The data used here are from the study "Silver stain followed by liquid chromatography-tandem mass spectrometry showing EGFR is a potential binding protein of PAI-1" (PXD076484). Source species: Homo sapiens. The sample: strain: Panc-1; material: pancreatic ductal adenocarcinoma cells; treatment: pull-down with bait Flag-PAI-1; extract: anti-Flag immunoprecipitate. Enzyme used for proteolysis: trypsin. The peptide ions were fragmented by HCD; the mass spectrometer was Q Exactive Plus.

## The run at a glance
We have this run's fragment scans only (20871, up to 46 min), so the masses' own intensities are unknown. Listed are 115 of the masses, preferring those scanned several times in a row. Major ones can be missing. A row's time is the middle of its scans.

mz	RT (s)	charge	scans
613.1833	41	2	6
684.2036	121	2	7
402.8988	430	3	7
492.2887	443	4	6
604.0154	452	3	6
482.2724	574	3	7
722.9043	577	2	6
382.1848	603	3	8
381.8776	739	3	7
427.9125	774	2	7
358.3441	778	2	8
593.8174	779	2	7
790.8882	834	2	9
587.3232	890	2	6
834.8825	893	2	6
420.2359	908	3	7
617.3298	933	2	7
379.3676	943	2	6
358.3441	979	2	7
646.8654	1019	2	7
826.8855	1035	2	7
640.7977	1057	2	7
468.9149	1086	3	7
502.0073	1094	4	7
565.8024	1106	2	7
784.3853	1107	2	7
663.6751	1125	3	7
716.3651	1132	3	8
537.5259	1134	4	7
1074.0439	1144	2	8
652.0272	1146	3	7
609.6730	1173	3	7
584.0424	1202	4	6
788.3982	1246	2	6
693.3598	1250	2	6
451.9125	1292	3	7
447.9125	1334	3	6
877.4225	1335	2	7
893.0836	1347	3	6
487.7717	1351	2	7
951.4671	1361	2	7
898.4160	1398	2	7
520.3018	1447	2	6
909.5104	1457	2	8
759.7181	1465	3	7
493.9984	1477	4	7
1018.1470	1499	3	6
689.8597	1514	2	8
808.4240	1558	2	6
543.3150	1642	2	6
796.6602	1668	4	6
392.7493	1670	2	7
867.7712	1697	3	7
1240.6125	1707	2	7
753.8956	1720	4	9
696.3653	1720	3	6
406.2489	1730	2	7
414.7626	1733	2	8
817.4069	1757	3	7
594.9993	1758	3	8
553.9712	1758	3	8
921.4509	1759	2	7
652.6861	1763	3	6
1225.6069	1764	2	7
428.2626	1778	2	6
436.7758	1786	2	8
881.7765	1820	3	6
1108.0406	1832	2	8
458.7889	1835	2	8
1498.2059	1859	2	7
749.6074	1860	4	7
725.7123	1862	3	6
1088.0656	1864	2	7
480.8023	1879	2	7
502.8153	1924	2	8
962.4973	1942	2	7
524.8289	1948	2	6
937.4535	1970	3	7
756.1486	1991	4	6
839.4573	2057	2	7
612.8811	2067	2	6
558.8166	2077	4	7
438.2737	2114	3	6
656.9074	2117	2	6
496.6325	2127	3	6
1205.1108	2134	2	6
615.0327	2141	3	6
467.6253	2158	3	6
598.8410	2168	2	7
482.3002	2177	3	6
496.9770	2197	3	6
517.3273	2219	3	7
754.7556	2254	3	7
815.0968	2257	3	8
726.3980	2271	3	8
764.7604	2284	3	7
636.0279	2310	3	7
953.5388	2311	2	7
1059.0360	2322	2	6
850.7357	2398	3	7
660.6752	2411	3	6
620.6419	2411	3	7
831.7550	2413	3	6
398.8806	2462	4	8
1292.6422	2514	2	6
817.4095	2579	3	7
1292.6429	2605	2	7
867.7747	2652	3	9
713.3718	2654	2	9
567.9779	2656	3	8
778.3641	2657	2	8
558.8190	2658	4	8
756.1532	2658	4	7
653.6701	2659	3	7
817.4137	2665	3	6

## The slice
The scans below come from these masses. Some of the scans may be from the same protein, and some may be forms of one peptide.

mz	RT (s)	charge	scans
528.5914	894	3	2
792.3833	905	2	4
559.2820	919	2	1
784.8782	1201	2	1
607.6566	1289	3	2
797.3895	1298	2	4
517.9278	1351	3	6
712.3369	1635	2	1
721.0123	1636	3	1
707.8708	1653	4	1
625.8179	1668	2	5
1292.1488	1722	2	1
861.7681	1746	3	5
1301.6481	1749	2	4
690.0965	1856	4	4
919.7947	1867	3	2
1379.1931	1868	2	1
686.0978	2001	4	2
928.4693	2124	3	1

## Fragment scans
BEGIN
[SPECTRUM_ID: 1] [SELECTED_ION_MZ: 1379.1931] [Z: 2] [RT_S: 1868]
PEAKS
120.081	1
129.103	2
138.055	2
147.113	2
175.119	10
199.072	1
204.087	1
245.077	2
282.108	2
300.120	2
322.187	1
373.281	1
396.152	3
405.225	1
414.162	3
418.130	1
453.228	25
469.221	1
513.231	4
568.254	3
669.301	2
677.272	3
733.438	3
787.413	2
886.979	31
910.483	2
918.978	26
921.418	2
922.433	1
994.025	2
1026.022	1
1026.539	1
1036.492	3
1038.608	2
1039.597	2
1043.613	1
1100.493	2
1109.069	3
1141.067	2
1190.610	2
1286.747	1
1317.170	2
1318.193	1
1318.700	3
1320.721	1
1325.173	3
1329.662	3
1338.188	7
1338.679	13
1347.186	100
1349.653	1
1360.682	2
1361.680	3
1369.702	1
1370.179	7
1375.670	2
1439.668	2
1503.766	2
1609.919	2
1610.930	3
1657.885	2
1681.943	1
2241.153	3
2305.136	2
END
Best hit: FSLETEVDLRKPLENLGM(+15.99)TDMFR - fairly high
Fragment ions:
120.081	F immonium
175.119	y1
322.187	y2
453.228	y3
568.254	y4
669.301	y5
886.979	y15-CH4SO 2+
918.978	y15 2+
921.418	b8
994.025	y17-CH4SO 2+
1026.022	y17 2+
1036.492	y9-CH4SO
1100.493	y9
1109.069	y19-CH4SO 2+
1141.067	y19 2+
1190.610	b10
1318.700	b11
1347.186	p-CH4SO 2+
1370.179	p-H2O 2+
1375.670	y12-CH4SO
1439.668	y12
1503.766	y13-CH4SO
1657.885	b14
2241.153	b20-CH4SO
2305.136	b20

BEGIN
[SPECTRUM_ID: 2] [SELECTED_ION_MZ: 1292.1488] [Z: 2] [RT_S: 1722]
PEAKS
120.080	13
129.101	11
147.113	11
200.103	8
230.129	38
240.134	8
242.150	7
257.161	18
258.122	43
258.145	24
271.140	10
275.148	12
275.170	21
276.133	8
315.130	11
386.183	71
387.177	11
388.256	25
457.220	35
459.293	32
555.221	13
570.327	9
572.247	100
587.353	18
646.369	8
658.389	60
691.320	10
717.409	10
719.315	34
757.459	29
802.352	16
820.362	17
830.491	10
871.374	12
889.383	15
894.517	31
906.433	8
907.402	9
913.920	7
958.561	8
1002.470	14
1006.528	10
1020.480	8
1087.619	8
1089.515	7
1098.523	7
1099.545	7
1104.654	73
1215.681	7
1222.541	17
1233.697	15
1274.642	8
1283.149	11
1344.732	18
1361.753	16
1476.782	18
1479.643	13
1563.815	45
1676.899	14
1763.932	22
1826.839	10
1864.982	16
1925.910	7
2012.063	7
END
Best hit: QFQAD(-18.01)FTSLSDQEPLHVAQALQK - medium
Fragment ions:
120.080	F immonium
129.101	y1-H2O
147.113	y1
200.103	internal QA
242.150	internal LQ
257.161	y2-H2O
258.122	b2-H2O
258.145	y2-NH3
271.140	internal AQA
275.170	y2
276.133	b2
386.183	b3-H2O
388.256	y3
457.220	b4-H2O
459.293	y4
555.221	b5-NH3
570.327	y5-NH3
572.247	b5
587.353	y5
646.369	internal PLHVAQ
658.389	y6
691.320	a6
719.315	b6
757.459	y7
802.352	b7-H2O
820.362	b7
889.383	b8-H2O
894.517	y8
907.402	b8
913.920	b16 2+
1002.470	b9-H2O
1006.528	y18 2+
1020.480	b9
1087.619	y10-NH3
1098.523	b20 2+
1104.654	y10
1215.681	y11-H2O
1222.541	b11
1233.697	y11
1283.149	p-H2O 2+
1344.732	y12-NH3
1361.753	y12
1476.782	y13
1479.643	b13
1563.815	y14
1676.899	y15
1763.932	y16
1826.839	b16
1864.982	y17
1925.910	b17
2012.063	y18

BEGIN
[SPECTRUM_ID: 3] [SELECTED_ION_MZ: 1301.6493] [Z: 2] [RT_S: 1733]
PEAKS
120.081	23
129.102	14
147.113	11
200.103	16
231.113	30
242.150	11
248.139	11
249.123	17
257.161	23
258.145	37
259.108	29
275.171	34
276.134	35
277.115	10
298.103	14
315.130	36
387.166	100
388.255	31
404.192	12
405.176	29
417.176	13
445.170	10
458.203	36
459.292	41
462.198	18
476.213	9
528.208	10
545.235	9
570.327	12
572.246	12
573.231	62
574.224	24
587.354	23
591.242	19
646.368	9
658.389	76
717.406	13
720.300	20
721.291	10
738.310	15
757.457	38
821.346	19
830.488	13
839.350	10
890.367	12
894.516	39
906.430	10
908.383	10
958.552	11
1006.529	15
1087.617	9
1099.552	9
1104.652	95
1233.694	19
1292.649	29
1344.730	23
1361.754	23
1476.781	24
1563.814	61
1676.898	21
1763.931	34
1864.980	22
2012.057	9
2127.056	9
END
Best hit: Q(+0.98)FQADFTSLSDQEPLHVAQALQK - high
Fragment ions:
120.081	F immonium
129.102	y1-H2O
147.113	y1
200.103	internal QA
242.150	internal LQ
248.139	internal FQ-CO
249.123	a2
257.161	y2-H2O
258.145	y2-NH3
259.108	b2-H2O
275.171	y2
276.134	internal FQ
277.115	b2
315.130	internal QAD
387.166	b3-H2O
388.255	y3
405.176	b3
458.203	b4-H2O
459.292	y4
462.198	internal FQAD
476.213	b4
570.327	y5-NH3
573.231	b5-H2O
587.354	y5
591.242	b5
646.368	internal PLHVAQ
658.389	y6
720.300	b6-H2O
738.310	b6
757.457	y7
821.346	b7-H2O
839.350	b7
894.516	y8
908.383	b8-H2O
1006.529	y18 2+
1087.617	y10-NH3
1099.552	y20 2+
1104.652	y10
1233.694	y11
1292.649	p-H2O 2+
1344.730	y12-NH3
1361.754	y12
1476.781	y13
1563.814	y14
1676.898	y15
1763.931	y16
1864.980	y17
2012.057	y18
2127.056	y19

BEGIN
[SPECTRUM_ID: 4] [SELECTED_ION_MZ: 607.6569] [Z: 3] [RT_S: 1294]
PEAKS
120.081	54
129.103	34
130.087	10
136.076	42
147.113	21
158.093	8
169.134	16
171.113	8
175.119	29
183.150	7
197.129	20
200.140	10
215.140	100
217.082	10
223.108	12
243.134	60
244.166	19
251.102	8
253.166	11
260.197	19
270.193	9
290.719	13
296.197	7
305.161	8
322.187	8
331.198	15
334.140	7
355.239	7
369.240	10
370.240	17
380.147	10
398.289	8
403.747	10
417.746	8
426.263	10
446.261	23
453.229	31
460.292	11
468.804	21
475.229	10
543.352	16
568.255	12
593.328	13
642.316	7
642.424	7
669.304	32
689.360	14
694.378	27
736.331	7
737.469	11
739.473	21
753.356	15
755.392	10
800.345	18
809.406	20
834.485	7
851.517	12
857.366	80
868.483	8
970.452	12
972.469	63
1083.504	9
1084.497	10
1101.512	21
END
Compared with scan 1, the neutral mass is about 936.42 Da lighter. Shared peaks include that scan's y1, y2, y3, y4 and y5.
Best hit: LRKPLENLGMTDMFR - high
Fragment ions:
120.081	F immonium
158.093	y1-NH3
175.119	y1
253.166	b2-NH3
270.193	b2
305.161	y2-NH3
322.187	y2
369.240	b6 2+
398.289	b3
417.746	b7-NH3 2+
426.263	b7 2+
453.229	y3
475.229	y12 3+
568.255	y4
669.304	y5
737.469	b6
800.345	y6
834.485	b7-NH3
851.517	b7
857.366	y7
970.452	y8
1084.497	y9

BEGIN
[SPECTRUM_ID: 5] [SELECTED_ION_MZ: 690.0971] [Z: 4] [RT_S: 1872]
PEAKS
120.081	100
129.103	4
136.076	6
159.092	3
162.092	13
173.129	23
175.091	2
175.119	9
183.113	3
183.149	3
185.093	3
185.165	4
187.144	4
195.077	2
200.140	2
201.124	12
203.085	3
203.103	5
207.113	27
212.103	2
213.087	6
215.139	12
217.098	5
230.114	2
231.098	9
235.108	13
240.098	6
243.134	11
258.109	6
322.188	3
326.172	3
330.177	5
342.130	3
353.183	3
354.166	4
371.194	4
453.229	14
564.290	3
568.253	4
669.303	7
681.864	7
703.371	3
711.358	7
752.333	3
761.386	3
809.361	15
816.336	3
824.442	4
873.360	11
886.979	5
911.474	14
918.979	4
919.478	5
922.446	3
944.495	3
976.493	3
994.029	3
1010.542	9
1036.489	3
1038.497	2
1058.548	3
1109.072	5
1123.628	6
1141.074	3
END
Same neutral mass as scan 1, in a different charge state and at about the same time. Recurring here: that scan's y1, y2, y3, y4, y5, y15 2+ and y19 2+.
Best hit: FSLETEVDLRKPLENLGM(+15.99)TDMFR - high
Fragment ions:
120.081	F immonium
173.129	internal SL-CO
175.119	y1
183.113	internal SL-H2O
201.124	internal SL
203.103	internal ET-CO
207.113	a2
213.087	internal ET-H2O
215.139	internal LE-CO
217.098	b2-H2O
231.098	internal ET
235.108	b2
243.134	internal LE
322.188	y2
453.229	y3
568.253	y4
669.303	y5
809.361	y7-CH4SO
816.336	y6
873.360	y7
886.979	y15-CH4SO 2+
918.979	y15 2+
919.478	y15 2+ isotope
922.446	y8-CH4SO
944.495	y16-CH4SO 2+
976.493	y16 2+
1036.489	y9-CH4SO
1109.072	y19-CH4SO 2+
1141.074	y19 2+

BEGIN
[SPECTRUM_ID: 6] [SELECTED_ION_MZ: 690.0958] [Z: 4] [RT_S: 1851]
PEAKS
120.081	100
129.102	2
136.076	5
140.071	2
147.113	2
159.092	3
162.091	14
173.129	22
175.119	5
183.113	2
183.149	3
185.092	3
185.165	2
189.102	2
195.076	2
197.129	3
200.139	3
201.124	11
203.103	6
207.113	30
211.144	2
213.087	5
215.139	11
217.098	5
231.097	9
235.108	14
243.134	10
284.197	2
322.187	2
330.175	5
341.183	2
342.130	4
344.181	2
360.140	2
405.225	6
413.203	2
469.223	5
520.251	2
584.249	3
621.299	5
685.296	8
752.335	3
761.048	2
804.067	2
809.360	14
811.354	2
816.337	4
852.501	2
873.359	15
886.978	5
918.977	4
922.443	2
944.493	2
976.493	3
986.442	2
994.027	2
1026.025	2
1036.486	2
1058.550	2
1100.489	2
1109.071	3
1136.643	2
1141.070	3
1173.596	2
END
Same precursor as scan 5 and at about the same time. A modification may sit on another residue here, which would move the fragments between the two sites. The peaks in common include that scan's b2, y1, y2, y6, y7, y15 2+, y16 2+ and y19 2+.
Best hit: FSLETEVDLRKPLENLGMTDM(+15.99)FR - high
Fragment ions:
120.081	F immonium
173.129	internal SL-CO
175.119	y1
183.113	internal SL-H2O
183.149	internal PL-CO
201.124	internal SL
203.103	internal ET-CO
207.113	a2
211.144	internal PL
213.087	internal ET-H2O
215.139	internal LE-CO
217.098	b2-H2O
231.097	internal ET
235.108	b2
243.134	internal LE
322.187	y2
342.130	internal ETE-H2O
344.181	internal LET
360.140	internal ETE
405.225	y3-CH4SO
469.223	y3
520.251	y4-CH4SO
584.249	y4
621.299	y5-CH4SO
685.296	y5
752.335	y6-CH4SO
761.048	y19 3+
804.067	y20 3+
809.360	y7-CH4SO
816.337	y6
873.359	y7
886.978	y15-CH4SO 2+
918.977	y15 2+
922.443	y8-CH4SO
944.493	y16-CH4SO 2+
976.493	y16 2+
986.442	y8
994.027	y17-CH4SO 2+
1026.025	y17 2+
1036.486	y9-CH4SO
1100.489	y9
1109.071	y19-CH4SO 2+
1141.070	y19 2+

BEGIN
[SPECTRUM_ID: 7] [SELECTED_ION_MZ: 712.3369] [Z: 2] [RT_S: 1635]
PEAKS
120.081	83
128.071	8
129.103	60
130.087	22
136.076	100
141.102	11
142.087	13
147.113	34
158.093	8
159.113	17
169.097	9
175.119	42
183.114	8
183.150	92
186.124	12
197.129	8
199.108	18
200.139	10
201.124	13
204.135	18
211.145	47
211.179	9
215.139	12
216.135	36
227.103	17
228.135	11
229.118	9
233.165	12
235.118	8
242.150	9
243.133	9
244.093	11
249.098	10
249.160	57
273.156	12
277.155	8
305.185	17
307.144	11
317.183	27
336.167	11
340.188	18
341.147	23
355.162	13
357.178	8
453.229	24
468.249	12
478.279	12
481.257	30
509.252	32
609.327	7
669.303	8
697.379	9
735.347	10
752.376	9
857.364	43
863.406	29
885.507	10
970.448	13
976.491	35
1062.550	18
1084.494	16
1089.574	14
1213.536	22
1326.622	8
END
Compared with scan 4, the neutral mass is about 397.29 Da lighter. Recurring here: scan 4's y1, y3, y5, y7, y8 and y9. Moved by the same mass: that scan's b6 to 340.188 (b3 here).
Best hit: PLENLGMTDMFR - high
Fragment ions:
120.081	F immonium
158.093	y1-NH3
175.119	y1
183.150	a2
211.145	b2
340.188	b3
357.178	internal LEN
453.229	y3
669.303	y5
857.364	y7
970.448	y8
1084.494	y9
1213.536	y10
1326.622	y11

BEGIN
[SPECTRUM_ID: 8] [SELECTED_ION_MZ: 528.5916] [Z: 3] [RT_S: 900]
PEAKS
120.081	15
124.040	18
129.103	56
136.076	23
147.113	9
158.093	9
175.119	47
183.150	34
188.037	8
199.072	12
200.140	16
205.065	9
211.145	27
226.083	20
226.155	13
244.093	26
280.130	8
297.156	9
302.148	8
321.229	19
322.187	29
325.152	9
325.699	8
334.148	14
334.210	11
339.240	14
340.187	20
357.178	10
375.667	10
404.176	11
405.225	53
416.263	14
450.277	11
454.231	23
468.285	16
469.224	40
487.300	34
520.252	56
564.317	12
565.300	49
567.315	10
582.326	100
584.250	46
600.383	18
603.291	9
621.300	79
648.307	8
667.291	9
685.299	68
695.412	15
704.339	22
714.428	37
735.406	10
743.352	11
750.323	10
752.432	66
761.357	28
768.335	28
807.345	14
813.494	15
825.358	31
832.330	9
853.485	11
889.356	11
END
Against scan 6, this peptide measures about 1173.60 Da lighter. Recurring here: that scan's y1, y2, y3, y4 and y5.
Best hit: KPLENLGM(+15.99)TDM(+15.99)FR - high
Fragment ions:
120.081	F immonium
158.093	y1-NH3
175.119	y1
183.150	internal PL-CO
205.065	internal GM(+15.99)
211.145	internal PL
226.083	internal EN-H2O
226.155	b2
244.093	internal EN
321.229	b3-H2O
322.187	y2
334.148	y5-H2O 2+
339.240	b3
340.187	internal PLE
357.178	internal LEN
405.225	y3-CH4SO
450.277	b4-H2O
454.231	internal PLEN
468.285	b4
469.224	y3
520.252	y4-CH4SO
564.317	b5-H2O
565.300	b5-NH3
567.315	internal PLENL
582.326	b5
584.250	y4
621.300	y5-CH4SO
667.291	y5-H2O
685.299	y5
695.412	b6
735.406	b7-NH3
752.432	b7
768.335	y6-CH4SO
825.358	y7-CH4SO
832.330	y6
889.356	y7

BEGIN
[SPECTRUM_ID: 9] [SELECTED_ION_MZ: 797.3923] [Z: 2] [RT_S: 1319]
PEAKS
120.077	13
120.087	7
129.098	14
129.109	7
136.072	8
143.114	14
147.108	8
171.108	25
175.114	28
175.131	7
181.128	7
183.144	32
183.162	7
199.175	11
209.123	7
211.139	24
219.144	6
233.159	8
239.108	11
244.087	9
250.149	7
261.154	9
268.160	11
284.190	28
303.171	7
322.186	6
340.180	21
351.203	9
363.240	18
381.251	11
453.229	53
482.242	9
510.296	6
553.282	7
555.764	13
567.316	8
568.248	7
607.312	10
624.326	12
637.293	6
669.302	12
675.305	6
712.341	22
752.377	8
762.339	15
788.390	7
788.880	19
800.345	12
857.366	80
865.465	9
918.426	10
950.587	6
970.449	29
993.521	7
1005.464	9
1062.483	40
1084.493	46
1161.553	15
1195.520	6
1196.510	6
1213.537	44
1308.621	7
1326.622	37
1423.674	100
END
Compared with scan 7, the neutral mass is about 170.11 Da heavier. Shared peaks include scan 7's y3, y5, y7, y8, y9, y10 and y11. Shifted by that mass: that scan's b2 to 381.251 (b3 here), b3 to 510.296 (b4 here).
Best hit: (+42.01)-KPLENLGMTDMFR - fairly high
Fragment ions:
322.186	y2
363.240	b3-H2O
381.251	b3
453.229	y3
510.296	b4
567.316	internal PLENL
607.312	b5-NH3
669.302	y5
712.341	y12 2+
788.390	p-H2O 2+
788.880	p-NH3 2+
800.345	y6
857.366	y7
970.449	y8
1084.493	y9
1195.520	y10-H2O
1196.510	y10-NH3
1213.537	y10
1308.621	y11-H2O
1326.622	y11
1423.674	y12

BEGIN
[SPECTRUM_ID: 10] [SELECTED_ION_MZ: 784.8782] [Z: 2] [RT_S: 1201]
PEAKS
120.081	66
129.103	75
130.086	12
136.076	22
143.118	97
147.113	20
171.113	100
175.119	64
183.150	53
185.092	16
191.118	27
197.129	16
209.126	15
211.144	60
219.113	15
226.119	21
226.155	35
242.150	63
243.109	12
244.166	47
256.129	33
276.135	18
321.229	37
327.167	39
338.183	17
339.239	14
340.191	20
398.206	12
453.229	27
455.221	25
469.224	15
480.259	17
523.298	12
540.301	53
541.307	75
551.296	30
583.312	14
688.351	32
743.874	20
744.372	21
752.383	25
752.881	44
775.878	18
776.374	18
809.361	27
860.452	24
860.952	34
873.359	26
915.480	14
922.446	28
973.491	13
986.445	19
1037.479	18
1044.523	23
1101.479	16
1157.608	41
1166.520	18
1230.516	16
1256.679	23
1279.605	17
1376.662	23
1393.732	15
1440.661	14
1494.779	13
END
Relative to scan 8, this peptide measures about 15.01 Da lighter. The peaks in common include that scan's b2, b3 and y1.
Best hit: KPLEN(+0.98)LGM(+15.99)TDMFR - low / KPLEN(+0.98)LGMTDM(+15.99)FR - low
These differ only in where the modification sits.
Fragment ions, taking the likeliest candidate:
120.081	F immonium
175.119	y1
209.126	b2-NH3
226.155	b2
321.229	b3-H2O
339.239	b3
340.191	b6-NH3 2+
453.229	y3
583.312	b5
752.881	p-CH4SO 2+
775.878	p-H2O 2+
776.374	p-H2O 2+ isotope
809.361	y7-CH4SO
873.359	y7
922.446	y8-CH4SO
986.445	y8
1037.479	y9-CH4SO
1101.479	y9
1166.520	y10-CH4SO
1230.516	y10
1279.605	y11-CH4SO
1376.662	y12-CH4SO
1440.661	y12

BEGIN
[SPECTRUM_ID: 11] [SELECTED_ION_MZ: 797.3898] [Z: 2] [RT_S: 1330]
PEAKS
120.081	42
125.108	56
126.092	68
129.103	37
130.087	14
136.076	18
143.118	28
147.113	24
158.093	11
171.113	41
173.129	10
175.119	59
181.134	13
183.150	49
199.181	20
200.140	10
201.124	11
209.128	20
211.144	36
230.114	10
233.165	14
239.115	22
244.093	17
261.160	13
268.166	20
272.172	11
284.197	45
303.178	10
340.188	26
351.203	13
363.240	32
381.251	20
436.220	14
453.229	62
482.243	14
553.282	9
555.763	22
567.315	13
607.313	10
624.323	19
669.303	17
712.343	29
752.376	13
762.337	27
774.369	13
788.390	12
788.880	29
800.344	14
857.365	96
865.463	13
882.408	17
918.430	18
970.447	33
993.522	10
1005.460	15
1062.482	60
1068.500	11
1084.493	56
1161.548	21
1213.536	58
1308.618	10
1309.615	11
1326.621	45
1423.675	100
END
Same precursor as scan 9 and at about the same time. Recurring here: scan 9's y6, y7, y8, y9, y10, y11, y12 and y12 2+.
Best hit: (+42.01)-KPLENLGMTDMFR - fairly high
Fragment ions:
120.081	F immonium
143.118	a1
158.093	y1-NH3
171.113	b1
175.119	y1
183.150	internal PL-CO
211.144	internal PL
244.093	internal EN
268.166	b2
340.188	internal PLE
363.240	b3-H2O
381.251	b3
453.229	y3
567.315	internal PLENL
607.313	b5-NH3
669.303	y5
712.343	y12 2+
788.390	p-H2O 2+
788.880	p-NH3 2+
800.344	y6
857.365	y7
970.447	y8
1084.493	y9
1213.536	y10
1308.618	y11-H2O
1309.615	y11-H2O isotope
1326.621	y11
1423.675	y12

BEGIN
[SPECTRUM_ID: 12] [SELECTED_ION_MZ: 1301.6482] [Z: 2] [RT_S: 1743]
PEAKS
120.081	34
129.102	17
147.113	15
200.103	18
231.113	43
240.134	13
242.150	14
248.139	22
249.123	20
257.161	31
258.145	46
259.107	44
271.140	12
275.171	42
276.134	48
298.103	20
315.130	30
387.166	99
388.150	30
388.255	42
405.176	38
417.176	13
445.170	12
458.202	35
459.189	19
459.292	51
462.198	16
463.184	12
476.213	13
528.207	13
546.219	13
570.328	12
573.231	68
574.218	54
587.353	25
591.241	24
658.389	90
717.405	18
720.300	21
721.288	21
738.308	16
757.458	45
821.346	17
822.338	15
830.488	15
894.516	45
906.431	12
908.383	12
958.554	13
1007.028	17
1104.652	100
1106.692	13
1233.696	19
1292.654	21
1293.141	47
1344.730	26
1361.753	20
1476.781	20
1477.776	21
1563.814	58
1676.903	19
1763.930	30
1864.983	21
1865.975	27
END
Same precursor as scan 3 and at about the same time. A modification may sit on another residue here, which would move the fragments between the two sites. The peaks in common include scan 3's y10, y11, y12, y13, y14, y15, y16 and y17.
Best hit: QFQ(+0.98)ADFTSLSDQEPLHVAQALQK - medium / Q(+0.98)FQADFTSLSDQEPLHVAQALQK - very low
These differ only in where the modification sits.
Fragment ions, taking the likeliest candidate:
120.081	F immonium
129.102	y1-H2O
147.113	y1
200.103	internal AQ
231.113	internal FT-H2O
242.150	internal LQ
248.139	a2
249.123	internal FT
257.161	y2-H2O
258.145	y2-NH3
259.107	b2-NH3
271.140	internal AQA
275.171	y2
276.134	b2
387.166	b3-H2O
388.150	b3-NH3
388.255	y3
405.176	b3
458.202	b4-H2O
459.189	b4-NH3
459.292	y4
463.184	internal FQ(+0.98)AD
476.213	b4
570.328	y5-NH3
573.231	b5-H2O
574.218	b5-NH3
587.353	y5
591.241	b5
658.389	y6
720.300	b6-H2O
721.288	b6-NH3
738.308	b6
757.458	y7
821.346	b7-H2O
822.338	b7-NH3
894.516	y8
908.383	b8-H2O
1104.652	y10
1233.696	y11
1293.141	p-NH3 2+
1344.730	y12-NH3
1361.753	y12
1476.781	y13
1477.776	y13 isotope
1563.814	y14
1676.903	y15
1763.930	y16
1864.983	y17
1865.975	y17 isotope

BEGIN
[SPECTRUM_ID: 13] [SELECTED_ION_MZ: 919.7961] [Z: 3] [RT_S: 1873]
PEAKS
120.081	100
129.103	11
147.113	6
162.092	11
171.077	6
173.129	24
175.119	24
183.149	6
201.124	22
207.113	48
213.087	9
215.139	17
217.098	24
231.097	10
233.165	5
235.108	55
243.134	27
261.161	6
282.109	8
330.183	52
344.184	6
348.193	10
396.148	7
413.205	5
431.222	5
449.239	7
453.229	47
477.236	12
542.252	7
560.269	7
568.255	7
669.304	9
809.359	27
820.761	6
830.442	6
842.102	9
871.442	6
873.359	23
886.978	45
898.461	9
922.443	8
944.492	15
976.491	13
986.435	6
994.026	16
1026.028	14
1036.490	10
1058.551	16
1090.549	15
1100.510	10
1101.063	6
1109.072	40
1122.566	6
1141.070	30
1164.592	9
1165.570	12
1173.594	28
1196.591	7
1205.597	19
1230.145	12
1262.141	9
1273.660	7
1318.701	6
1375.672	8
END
The same neutral mass as scan 1, at another charge and at about the same time. Shared peaks include scan 1's b11, y1, y3, y4, y5, y17 2+ and y19 2+.
Best hit: FSLETEVDLRKPLENLGM(+15.99)TDMFR - high
Fragment ions:
120.081	F immonium
173.129	internal SL-CO
175.119	y1
201.124	internal SL
207.113	a2
213.087	internal ET-H2O
215.139	internal LE-CO
217.098	b2-H2O
231.097	internal ET
235.108	b2
243.134	internal LE
330.183	b3-H2O
344.184	internal LET
348.193	b3
449.239	a4
453.229	y3
477.236	b4
560.269	b5-H2O
568.255	y4
669.304	y5
809.359	y7-CH4SO
873.359	y7
898.461	p-CH4SO 3+
922.443	y8-CH4SO
944.492	y16-CH4SO 2+
976.491	y16 2+
994.026	y17-CH4SO 2+
1026.028	y17 2+
1036.490	y9-CH4SO
1058.551	y18-CH4SO 2+
1090.549	y18 2+
1109.072	y19-CH4SO 2+
1141.070	y19 2+
1173.594	y20-CH4SO 2+
1196.591	y20-H2O 2+
1205.597	y20 2+
1262.141	y21 2+
1318.701	b11
1375.672	y12-CH4SO

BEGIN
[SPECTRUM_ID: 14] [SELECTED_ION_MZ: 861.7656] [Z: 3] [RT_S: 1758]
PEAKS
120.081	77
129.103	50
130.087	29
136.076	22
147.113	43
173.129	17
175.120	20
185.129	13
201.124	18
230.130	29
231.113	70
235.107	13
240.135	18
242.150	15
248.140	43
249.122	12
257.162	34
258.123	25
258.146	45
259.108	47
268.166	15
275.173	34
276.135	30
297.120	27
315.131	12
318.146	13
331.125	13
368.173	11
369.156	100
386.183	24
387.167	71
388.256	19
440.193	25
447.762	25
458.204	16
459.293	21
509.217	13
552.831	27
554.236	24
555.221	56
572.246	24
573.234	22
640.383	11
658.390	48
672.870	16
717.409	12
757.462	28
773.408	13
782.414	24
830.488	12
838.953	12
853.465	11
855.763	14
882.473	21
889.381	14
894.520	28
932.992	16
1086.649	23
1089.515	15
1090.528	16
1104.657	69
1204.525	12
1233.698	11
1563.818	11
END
Compared with scan 3, the neutral mass is about 19.01 Da lighter. Shared peaks include scan 3's y3, y4, y6, y7, y8, y10, y11 and y14. Moved by the same mass: scan 3's b5 to 572.246.
Best hit: QFQAD(-18.01)FTSLSDQEPLHVAQALQK - medium
Fragment ions:
120.081	F immonium
129.103	y1-H2O
130.087	y1-NH3
147.113	y1
173.129	internal SL-CO
185.129	internal AL
201.124	internal SL
231.113	internal FT-H2O
242.150	internal LQ
248.140	a2
249.122	internal FT
257.162	y2-H2O
258.123	b2-H2O
258.146	y2-NH3
259.108	b2-NH3
275.173	y2
276.135	b2
297.120	internal QAD(-18.01)
331.125	internal SDQ
386.183	b3-H2O
387.167	b3-NH3
388.256	y3
447.762	y8 2+
458.204	b4-NH3
459.293	y4
552.831	y10 2+
554.236	b5-H2O
555.221	b5-NH3
572.246	b5
658.390	y6
672.870	y12-NH3 2+
757.462	y7
773.408	y14-H2O 2+
782.414	y14 2+
838.953	y15 2+
855.763	p-H2O 3+
882.473	y16 2+
889.381	b8-H2O
894.520	y8
932.992	y17 2+
1104.657	y10
1204.525	b11-H2O
1233.698	y11
1563.818	y14

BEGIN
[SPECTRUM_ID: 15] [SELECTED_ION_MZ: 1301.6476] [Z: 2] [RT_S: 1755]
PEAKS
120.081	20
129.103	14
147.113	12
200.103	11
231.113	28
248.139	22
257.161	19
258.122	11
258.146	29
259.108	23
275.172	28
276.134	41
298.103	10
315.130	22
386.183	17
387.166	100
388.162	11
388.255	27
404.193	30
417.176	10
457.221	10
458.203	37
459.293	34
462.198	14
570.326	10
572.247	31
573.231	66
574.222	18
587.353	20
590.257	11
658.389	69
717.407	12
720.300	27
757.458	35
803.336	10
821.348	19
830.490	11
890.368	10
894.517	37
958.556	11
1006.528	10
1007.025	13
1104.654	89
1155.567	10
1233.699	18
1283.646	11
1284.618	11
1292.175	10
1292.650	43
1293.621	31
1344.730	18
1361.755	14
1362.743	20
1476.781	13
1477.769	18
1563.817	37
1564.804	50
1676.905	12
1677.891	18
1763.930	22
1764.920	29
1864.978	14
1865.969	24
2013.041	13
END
Best hit: QFQADFTSLSDQEPLHVAQALQK picked at isotope +1 - low / QFQADFTSLSDQ(+0.98)EPLHVAQALQK - low
A deamidated peptide is hard to tell from a heavier isotope of the unmodified one.
Fragment ions, taking the likeliest candidate:
120.081	F immonium
129.103	y1-H2O
147.113	y1
200.103	internal QA
248.139	a2
257.161	y2-H2O
258.122	b2-H2O
258.146	y2-NH3
259.108	b2-NH3
275.172	y2
276.134	b2
315.130	internal QAD
386.183	b3-H2O
387.166	b3-NH3
388.255	y3
404.193	b3
457.221	b4-H2O
458.203	b4-NH3
459.293	y4
462.198	internal FQAD
570.326	y5-NH3
572.247	b5-H2O
573.231	b5-NH3
587.353	y5
590.257	b5
658.389	y6
720.300	b6-NH3
757.458	y7
821.348	b7-NH3
894.517	y8
1006.528	y18 2+
1007.025	y18 2+ isotope
1104.654	y10
1155.567	b21-NH3 2+
1233.699	y11
1292.650	p-NH3 2+
1344.730	y12-NH3
1361.755	y12
1476.781	y13
1563.817	y14
1676.905	y15
1763.930	y16
1764.920	y16 isotope
1864.978	y17
1865.969	y17 isotope

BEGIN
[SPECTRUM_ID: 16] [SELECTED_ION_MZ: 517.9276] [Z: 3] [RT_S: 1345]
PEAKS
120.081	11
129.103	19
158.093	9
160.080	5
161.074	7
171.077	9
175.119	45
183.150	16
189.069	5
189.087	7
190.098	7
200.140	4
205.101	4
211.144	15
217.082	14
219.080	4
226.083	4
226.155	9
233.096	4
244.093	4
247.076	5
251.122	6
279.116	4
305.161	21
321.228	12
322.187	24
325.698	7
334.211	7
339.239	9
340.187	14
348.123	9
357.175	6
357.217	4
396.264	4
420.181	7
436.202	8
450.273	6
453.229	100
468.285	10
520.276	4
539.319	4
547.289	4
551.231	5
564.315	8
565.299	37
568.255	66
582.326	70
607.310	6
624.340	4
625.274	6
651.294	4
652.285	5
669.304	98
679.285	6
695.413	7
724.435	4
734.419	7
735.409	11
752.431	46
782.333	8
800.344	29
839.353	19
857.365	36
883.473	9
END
Compared with scan 8, this peptide measures about 31.99 Da lighter. The peaks in common include that scan's b2, b3, b4, b5, b6, b7, y1 and y2. Moved by the same mass: that scan's y6 to 800.344, y7 to 857.365.
Best hit: KPLENLGMTDMFR - high
Fragment ions:
120.081	F immonium
158.093	y1-NH3
161.074	internal GM-CO
175.119	y1
183.150	internal PL-CO
189.069	internal GM
189.087	internal TD-CO
205.101	internal MT-CO
211.144	internal PL
217.082	internal TD
219.080	internal DM-CO
226.083	internal EN-H2O
226.155	b2
233.096	internal MT
244.093	internal EN
247.076	internal DM
251.122	internal MF-CO
279.116	internal MF
305.161	y2-NH3
321.228	b3-H2O
322.187	y2
339.239	b3
340.187	internal PLE
348.123	internal MTD
357.175	internal LEN
420.181	y7-H2O 2+
436.202	y3-NH3
450.273	b4-H2O
453.229	y3
468.285	b4
551.231	y4-NH3
564.315	b5-H2O
565.299	b5-NH3
568.255	y4
582.326	b5
624.340	internal PLENLG
651.294	y5-H2O
669.304	y5
695.413	b6
724.435	a7
734.419	b7-H2O
735.409	b7-NH3
752.431	b7
782.333	y6-H2O
800.344	y6
839.353	y7-H2O
857.365	y7
883.473	b8

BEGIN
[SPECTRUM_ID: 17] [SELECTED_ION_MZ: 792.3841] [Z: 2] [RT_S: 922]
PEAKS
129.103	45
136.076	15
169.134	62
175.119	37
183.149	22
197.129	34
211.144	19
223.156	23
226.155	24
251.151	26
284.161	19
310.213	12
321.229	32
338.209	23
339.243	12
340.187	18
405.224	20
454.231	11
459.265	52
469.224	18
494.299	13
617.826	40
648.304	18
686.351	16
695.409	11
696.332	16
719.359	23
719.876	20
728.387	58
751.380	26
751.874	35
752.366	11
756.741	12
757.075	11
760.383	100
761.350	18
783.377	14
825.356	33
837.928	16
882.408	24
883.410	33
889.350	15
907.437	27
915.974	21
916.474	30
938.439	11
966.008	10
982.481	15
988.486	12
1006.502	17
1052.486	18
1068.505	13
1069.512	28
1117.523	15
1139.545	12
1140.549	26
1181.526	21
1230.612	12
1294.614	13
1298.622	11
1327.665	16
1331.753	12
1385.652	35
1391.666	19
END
The same neutral mass as scan 8, in a different charge state and at about the same time. Shared peaks include scan 8's b2, b3, b6, y1, y3 and y7.
Best hit: KPLENLGM(+15.99)TDM(+15.99)FR - fairly high
Fragment ions:
175.119	y1
226.155	b2
321.229	b3-H2O
339.243	b3
405.224	y3-CH4SO
469.224	y3
695.409	b6
760.383	p-CH4SO 2+
783.377	p-H2O 2+
825.356	y7-CH4SO
889.350	y7
938.439	y8-CH4SO
1052.486	y9-CH4SO
1181.526	y10-CH4SO
1294.614	y11-CH4SO
1391.666	y12-CH4SO

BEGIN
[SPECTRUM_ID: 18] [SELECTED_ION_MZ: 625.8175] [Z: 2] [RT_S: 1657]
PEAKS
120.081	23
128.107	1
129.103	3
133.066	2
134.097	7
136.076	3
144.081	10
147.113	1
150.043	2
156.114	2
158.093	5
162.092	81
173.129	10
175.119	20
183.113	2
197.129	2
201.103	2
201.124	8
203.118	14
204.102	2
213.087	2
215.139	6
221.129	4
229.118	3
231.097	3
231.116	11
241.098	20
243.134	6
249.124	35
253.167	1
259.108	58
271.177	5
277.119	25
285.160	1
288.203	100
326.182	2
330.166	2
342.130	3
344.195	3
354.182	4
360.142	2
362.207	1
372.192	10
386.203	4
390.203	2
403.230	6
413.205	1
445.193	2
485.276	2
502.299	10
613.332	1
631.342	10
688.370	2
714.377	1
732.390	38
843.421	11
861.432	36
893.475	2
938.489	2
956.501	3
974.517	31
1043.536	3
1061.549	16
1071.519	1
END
Best hit: (+42.01)-FSLETEVDLR - fairly high
Fragment ions:
120.081	F immonium
158.093	y1-NH3
162.092	a1
173.129	internal SL-CO
175.119	y1
183.113	internal SL-H2O
201.124	internal SL
213.087	internal ET-H2O
215.139	internal LE-CO
229.118	internal EV
231.097	internal ET
243.134	internal LE
249.124	a2
259.108	b2-H2O
271.177	y2-NH3
277.119	b2
288.203	y2
330.166	internal SLE
342.130	internal ETE-H2O
360.142	internal ETE
362.207	a3
372.192	b3-H2O
386.203	y3-NH3
390.203	b3
403.230	y3
445.193	internal TEVD
485.276	y4-NH3
502.299	y4
613.332	y5-H2O
631.342	y5
714.377	y6-H2O
732.390	y6
843.421	y7-H2O
861.432	y7
956.501	y8-H2O
974.517	y8
1043.536	y9-H2O
1061.549	y9

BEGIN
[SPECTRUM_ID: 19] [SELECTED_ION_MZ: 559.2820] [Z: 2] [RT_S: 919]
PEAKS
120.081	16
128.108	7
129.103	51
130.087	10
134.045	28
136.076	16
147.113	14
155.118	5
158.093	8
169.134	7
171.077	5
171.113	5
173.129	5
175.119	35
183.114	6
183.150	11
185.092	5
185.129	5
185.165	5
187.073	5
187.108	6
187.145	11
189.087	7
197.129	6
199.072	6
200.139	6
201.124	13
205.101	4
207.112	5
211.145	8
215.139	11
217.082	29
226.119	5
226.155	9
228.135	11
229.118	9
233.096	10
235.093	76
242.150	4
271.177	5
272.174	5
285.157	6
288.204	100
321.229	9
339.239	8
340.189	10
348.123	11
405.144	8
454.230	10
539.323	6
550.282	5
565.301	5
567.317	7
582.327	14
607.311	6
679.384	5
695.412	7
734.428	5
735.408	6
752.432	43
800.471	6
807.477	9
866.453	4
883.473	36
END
Against scan 16, the neutral mass is about 434.21 Da lighter. Shared peaks include scan 16's b2, b3, b5, b6, b7 and b8. Shifted by that mass: that scan's y4 to 134.045 (y1 here), y5 to 235.093 (y2 here).
Best hit: KPLENLGMTD - high
Fragment ions:
134.045	y1
217.082	y2-H2O
226.155	b2
235.093	y2
285.157	internal NLG
321.229	b3-H2O
339.239	b3
340.189	internal PLE
348.123	y3-H2O
405.144	y4-H2O
454.230	internal PLEN
550.282	p-H2O 2+
565.301	b5-NH3
567.317	internal PLENL
582.327	b5
695.412	b6
734.428	b7-H2O
735.408	b7-NH3
752.432	b7
866.453	b8-NH3
883.473	b8

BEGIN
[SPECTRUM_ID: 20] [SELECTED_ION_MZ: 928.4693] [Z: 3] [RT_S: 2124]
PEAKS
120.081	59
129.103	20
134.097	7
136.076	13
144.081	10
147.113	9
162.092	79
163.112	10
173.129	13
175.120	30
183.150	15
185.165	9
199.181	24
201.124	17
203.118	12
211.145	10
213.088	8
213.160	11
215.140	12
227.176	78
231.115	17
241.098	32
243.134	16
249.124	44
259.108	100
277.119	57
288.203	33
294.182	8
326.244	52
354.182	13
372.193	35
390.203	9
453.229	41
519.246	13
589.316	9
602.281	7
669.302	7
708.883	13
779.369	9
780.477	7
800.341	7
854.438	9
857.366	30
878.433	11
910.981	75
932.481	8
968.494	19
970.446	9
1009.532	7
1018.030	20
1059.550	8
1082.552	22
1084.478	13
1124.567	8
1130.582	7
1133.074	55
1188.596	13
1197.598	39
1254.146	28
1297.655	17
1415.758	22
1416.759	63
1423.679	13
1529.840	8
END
Against scan 9, the neutral mass is about 1189.62 Da heavier. Recurring here: that scan's y3, y5, y6, y7, y8 and y12.
Best hit: (+42.01)-FSLETEVDLRKPLENLGMTDMFR - fairly high
Fragment ions:
120.081	F immonium
162.092	a1
173.129	internal SL-CO
175.120	y1
183.150	internal PL-CO
201.124	internal SL
211.145	internal PL
215.140	internal LE-CO
243.134	internal LE
249.124	a2
259.108	b2-H2O
277.119	b2
372.193	b3-H2O
390.203	b3
453.229	y3
519.246	b4
602.281	b5-H2O
669.302	y5
800.341	y6
854.438	y14 2+
857.366	y7
910.981	y15 2+
968.494	y16 2+
970.446	y8
1018.030	y17 2+
1082.552	y18 2+
1124.567	y19-NH3 2+
1133.074	y19 2+
1188.596	y20-H2O 2+
1197.598	y20 2+
1254.146	y21 2+
1297.655	y22 2+
1423.679	y12

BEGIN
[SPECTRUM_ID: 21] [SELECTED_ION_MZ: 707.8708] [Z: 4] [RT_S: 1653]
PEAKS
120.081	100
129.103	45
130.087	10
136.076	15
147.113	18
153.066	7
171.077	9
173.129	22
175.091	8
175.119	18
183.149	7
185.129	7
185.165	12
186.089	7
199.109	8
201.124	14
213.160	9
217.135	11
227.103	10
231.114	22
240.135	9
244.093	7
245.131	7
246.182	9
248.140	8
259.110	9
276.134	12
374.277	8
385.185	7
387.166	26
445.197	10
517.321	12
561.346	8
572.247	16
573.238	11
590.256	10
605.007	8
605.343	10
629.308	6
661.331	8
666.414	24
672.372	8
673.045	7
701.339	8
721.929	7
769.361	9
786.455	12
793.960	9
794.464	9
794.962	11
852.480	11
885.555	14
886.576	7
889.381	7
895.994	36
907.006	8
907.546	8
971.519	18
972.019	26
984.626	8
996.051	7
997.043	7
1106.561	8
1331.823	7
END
Best hit: QFQADFTSLSDQEPLHVAQALQKVK - high
Fragment ions:
120.081	F immonium
129.103	y1-H2O
130.087	y1-NH3
147.113	y1
173.129	internal SL-CO
185.129	internal AL
199.109	internal EP-CO
201.124	internal SL
227.103	internal EP
244.093	internal DQ
246.182	y2
248.140	a2
259.110	b2-NH3
276.134	b2
374.277	y3
387.166	b3-NH3
561.346	y10 2+
572.247	b5-H2O
573.238	b5-NH3
590.256	b5
666.414	y12 2+
721.929	y13-H2O 2+
786.455	y14-NH3 2+
794.962	y14 2+
852.480	y15 2+
885.555	y8
895.994	y16 2+
984.626	y9
996.051	y18 2+
1331.823	y12

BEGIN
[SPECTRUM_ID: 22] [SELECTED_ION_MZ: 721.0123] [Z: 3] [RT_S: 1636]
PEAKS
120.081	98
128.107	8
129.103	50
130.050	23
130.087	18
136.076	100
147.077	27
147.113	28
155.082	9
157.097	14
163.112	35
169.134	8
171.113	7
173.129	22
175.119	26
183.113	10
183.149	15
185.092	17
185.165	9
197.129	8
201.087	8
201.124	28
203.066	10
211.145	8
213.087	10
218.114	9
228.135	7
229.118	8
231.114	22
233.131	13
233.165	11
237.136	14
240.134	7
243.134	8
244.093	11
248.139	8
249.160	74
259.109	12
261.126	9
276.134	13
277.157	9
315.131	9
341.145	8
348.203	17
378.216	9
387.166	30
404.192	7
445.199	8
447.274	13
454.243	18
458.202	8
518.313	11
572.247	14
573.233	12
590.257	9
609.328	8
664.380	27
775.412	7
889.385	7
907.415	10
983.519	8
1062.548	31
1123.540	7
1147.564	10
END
Against scan 21, the neutral mass is about 667.44 Da lighter. The peaks in common include scan 21's b2 and b5. Shifted by that mass: that scan's y8 to 218.114 (y2 here), y12 to 664.380 (y6 here).
Best hit: QFQADFTSLSDQEPLHVAQ - fairly high
Fragment ions:
120.081	F immonium
130.050	y1-NH3
147.077	y1
201.087	y2-NH3
218.114	y2
248.139	a2
259.109	b2-NH3
276.134	b2
315.131	internal QAD
348.203	internal PLH
387.166	b3-NH3
404.192	b3
447.274	internal PLHV
454.243	y4
458.202	b4-NH3
518.313	internal PLHVA
572.247	b5-H2O
573.233	b5-NH3
590.257	b5
664.380	y6
775.412	y7-H2O
1123.540	y10

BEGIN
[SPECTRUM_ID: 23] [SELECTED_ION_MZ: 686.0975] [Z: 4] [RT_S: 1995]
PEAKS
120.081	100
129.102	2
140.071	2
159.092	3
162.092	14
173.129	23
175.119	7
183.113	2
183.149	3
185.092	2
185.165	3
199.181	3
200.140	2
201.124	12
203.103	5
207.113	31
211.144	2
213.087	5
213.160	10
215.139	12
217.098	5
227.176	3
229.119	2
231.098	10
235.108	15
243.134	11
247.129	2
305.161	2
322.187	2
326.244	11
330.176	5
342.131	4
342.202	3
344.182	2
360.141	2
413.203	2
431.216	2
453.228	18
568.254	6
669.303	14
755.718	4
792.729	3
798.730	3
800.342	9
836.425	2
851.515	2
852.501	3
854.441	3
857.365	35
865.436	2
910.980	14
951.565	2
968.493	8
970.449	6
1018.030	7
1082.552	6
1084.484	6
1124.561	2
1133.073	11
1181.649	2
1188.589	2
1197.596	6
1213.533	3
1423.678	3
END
Compared with scan 6, this peptide measures about 15.99 Da lighter. The peaks in common include that scan's b2, y1 and y2. Shifted by that mass: scan 6's y3 to 453.228, y4 to 568.254, y5 to 669.303, y6 to 800.342, y7 to 857.365.
Best hit: FSLETEVDLRKPLENLGMTDMFR - high
Fragment ions:
120.081	F immonium
173.129	internal SL-CO
175.119	y1
183.113	internal SL-H2O
183.149	internal PL-CO
201.124	internal SL
203.103	internal ET-CO
207.113	a2
211.144	internal PL
213.087	internal ET-H2O
215.139	internal LE-CO
217.098	b2-H2O
229.119	internal EV
231.098	internal ET
235.108	b2
243.134	internal LE
305.161	y2-NH3
322.187	y2
342.131	internal ETE-H2O
344.182	internal LET
360.141	internal ETE
431.216	internal SLET
453.228	y3
568.254	y4
669.303	y5
755.718	y19 3+
798.730	y20 3+
800.342	y6
836.425	y21 3+
854.441	y14 2+
857.365	y7
865.436	y22 3+
910.980	y15 2+
968.493	y16 2+
970.449	y8
1018.030	y17 2+
1082.552	y18 2+
1084.484	y9
1124.561	y19-NH3 2+
1133.073	y19 2+
1188.589	y20-H2O 2+
1197.596	y20 2+
1213.533	y10
1423.678	y12

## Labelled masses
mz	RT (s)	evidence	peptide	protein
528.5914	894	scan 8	KPLENLGM(+15.99)TDM(+15.99)FR	SERPINE1
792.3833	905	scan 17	KPLENLGM(+15.99)TDM(+15.99)FR	SERPINE1
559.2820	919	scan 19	KPLENLGMTD	SERPINE1
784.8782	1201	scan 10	KPLEN(+0.98)LGM(+15.99)TDMFR (site uncertain)	SERPINE1
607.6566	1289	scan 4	LRKPLENLGMTDMFR	SERPINE1
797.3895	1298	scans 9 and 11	(+42.01)-KPLENLGMTDMFR	SERPINE1
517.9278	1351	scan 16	KPLENLGMTDMFR	SERPINE1
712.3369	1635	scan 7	PLENLGMTDMFR	SERPINE1
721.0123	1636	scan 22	QFQADFTSLSDQEPLHVAQ	SERPINE1
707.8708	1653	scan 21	QFQADFTSLSDQEPLHVAQALQKVK	SERPINE1
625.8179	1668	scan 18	(+42.01)-FSLETEVDLR	SERPINE1
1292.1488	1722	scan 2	QFQAD(-18.01)FTSLSDQEPLHVAQALQK (uncertain)	SERPINE1, if the peptide is right
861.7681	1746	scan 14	QFQAD(-18.01)FTSLSDQEPLHVAQALQK (uncertain)	SERPINE1, if the peptide is right
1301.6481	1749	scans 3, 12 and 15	Q(+0.98)FQADFTSLSDQEPLHVAQALQK	SERPINE1
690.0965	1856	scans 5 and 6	FSLETEVDLRKPLENLGMTDM(+15.99)FR	SERPINE1
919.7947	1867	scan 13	FSLETEVDLRKPLENLGM(+15.99)TDMFR	SERPINE1
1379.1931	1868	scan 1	FSLETEVDLRKPLENLGM(+15.99)TDMFR	SERPINE1
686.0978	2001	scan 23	FSLETEVDLRKPLENLGMTDMFR	SERPINE1
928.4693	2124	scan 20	(+42.01)-FSLETEVDLRKPLENLGMTDMFR	SERPINE1

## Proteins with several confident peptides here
- Scans 1, 3, 4, 5, 6, 7, 8, 9, 10, 11, 12, 13, 16, 17, 18, 19, 20, 21, 22 and 23: 9 peptides of Plasminogen activator inhibitor 1 (SERPINE1, P05121). These scans cover residues 301-348 of its 402 residues. Scans 2, 14 and 15 may belong here too.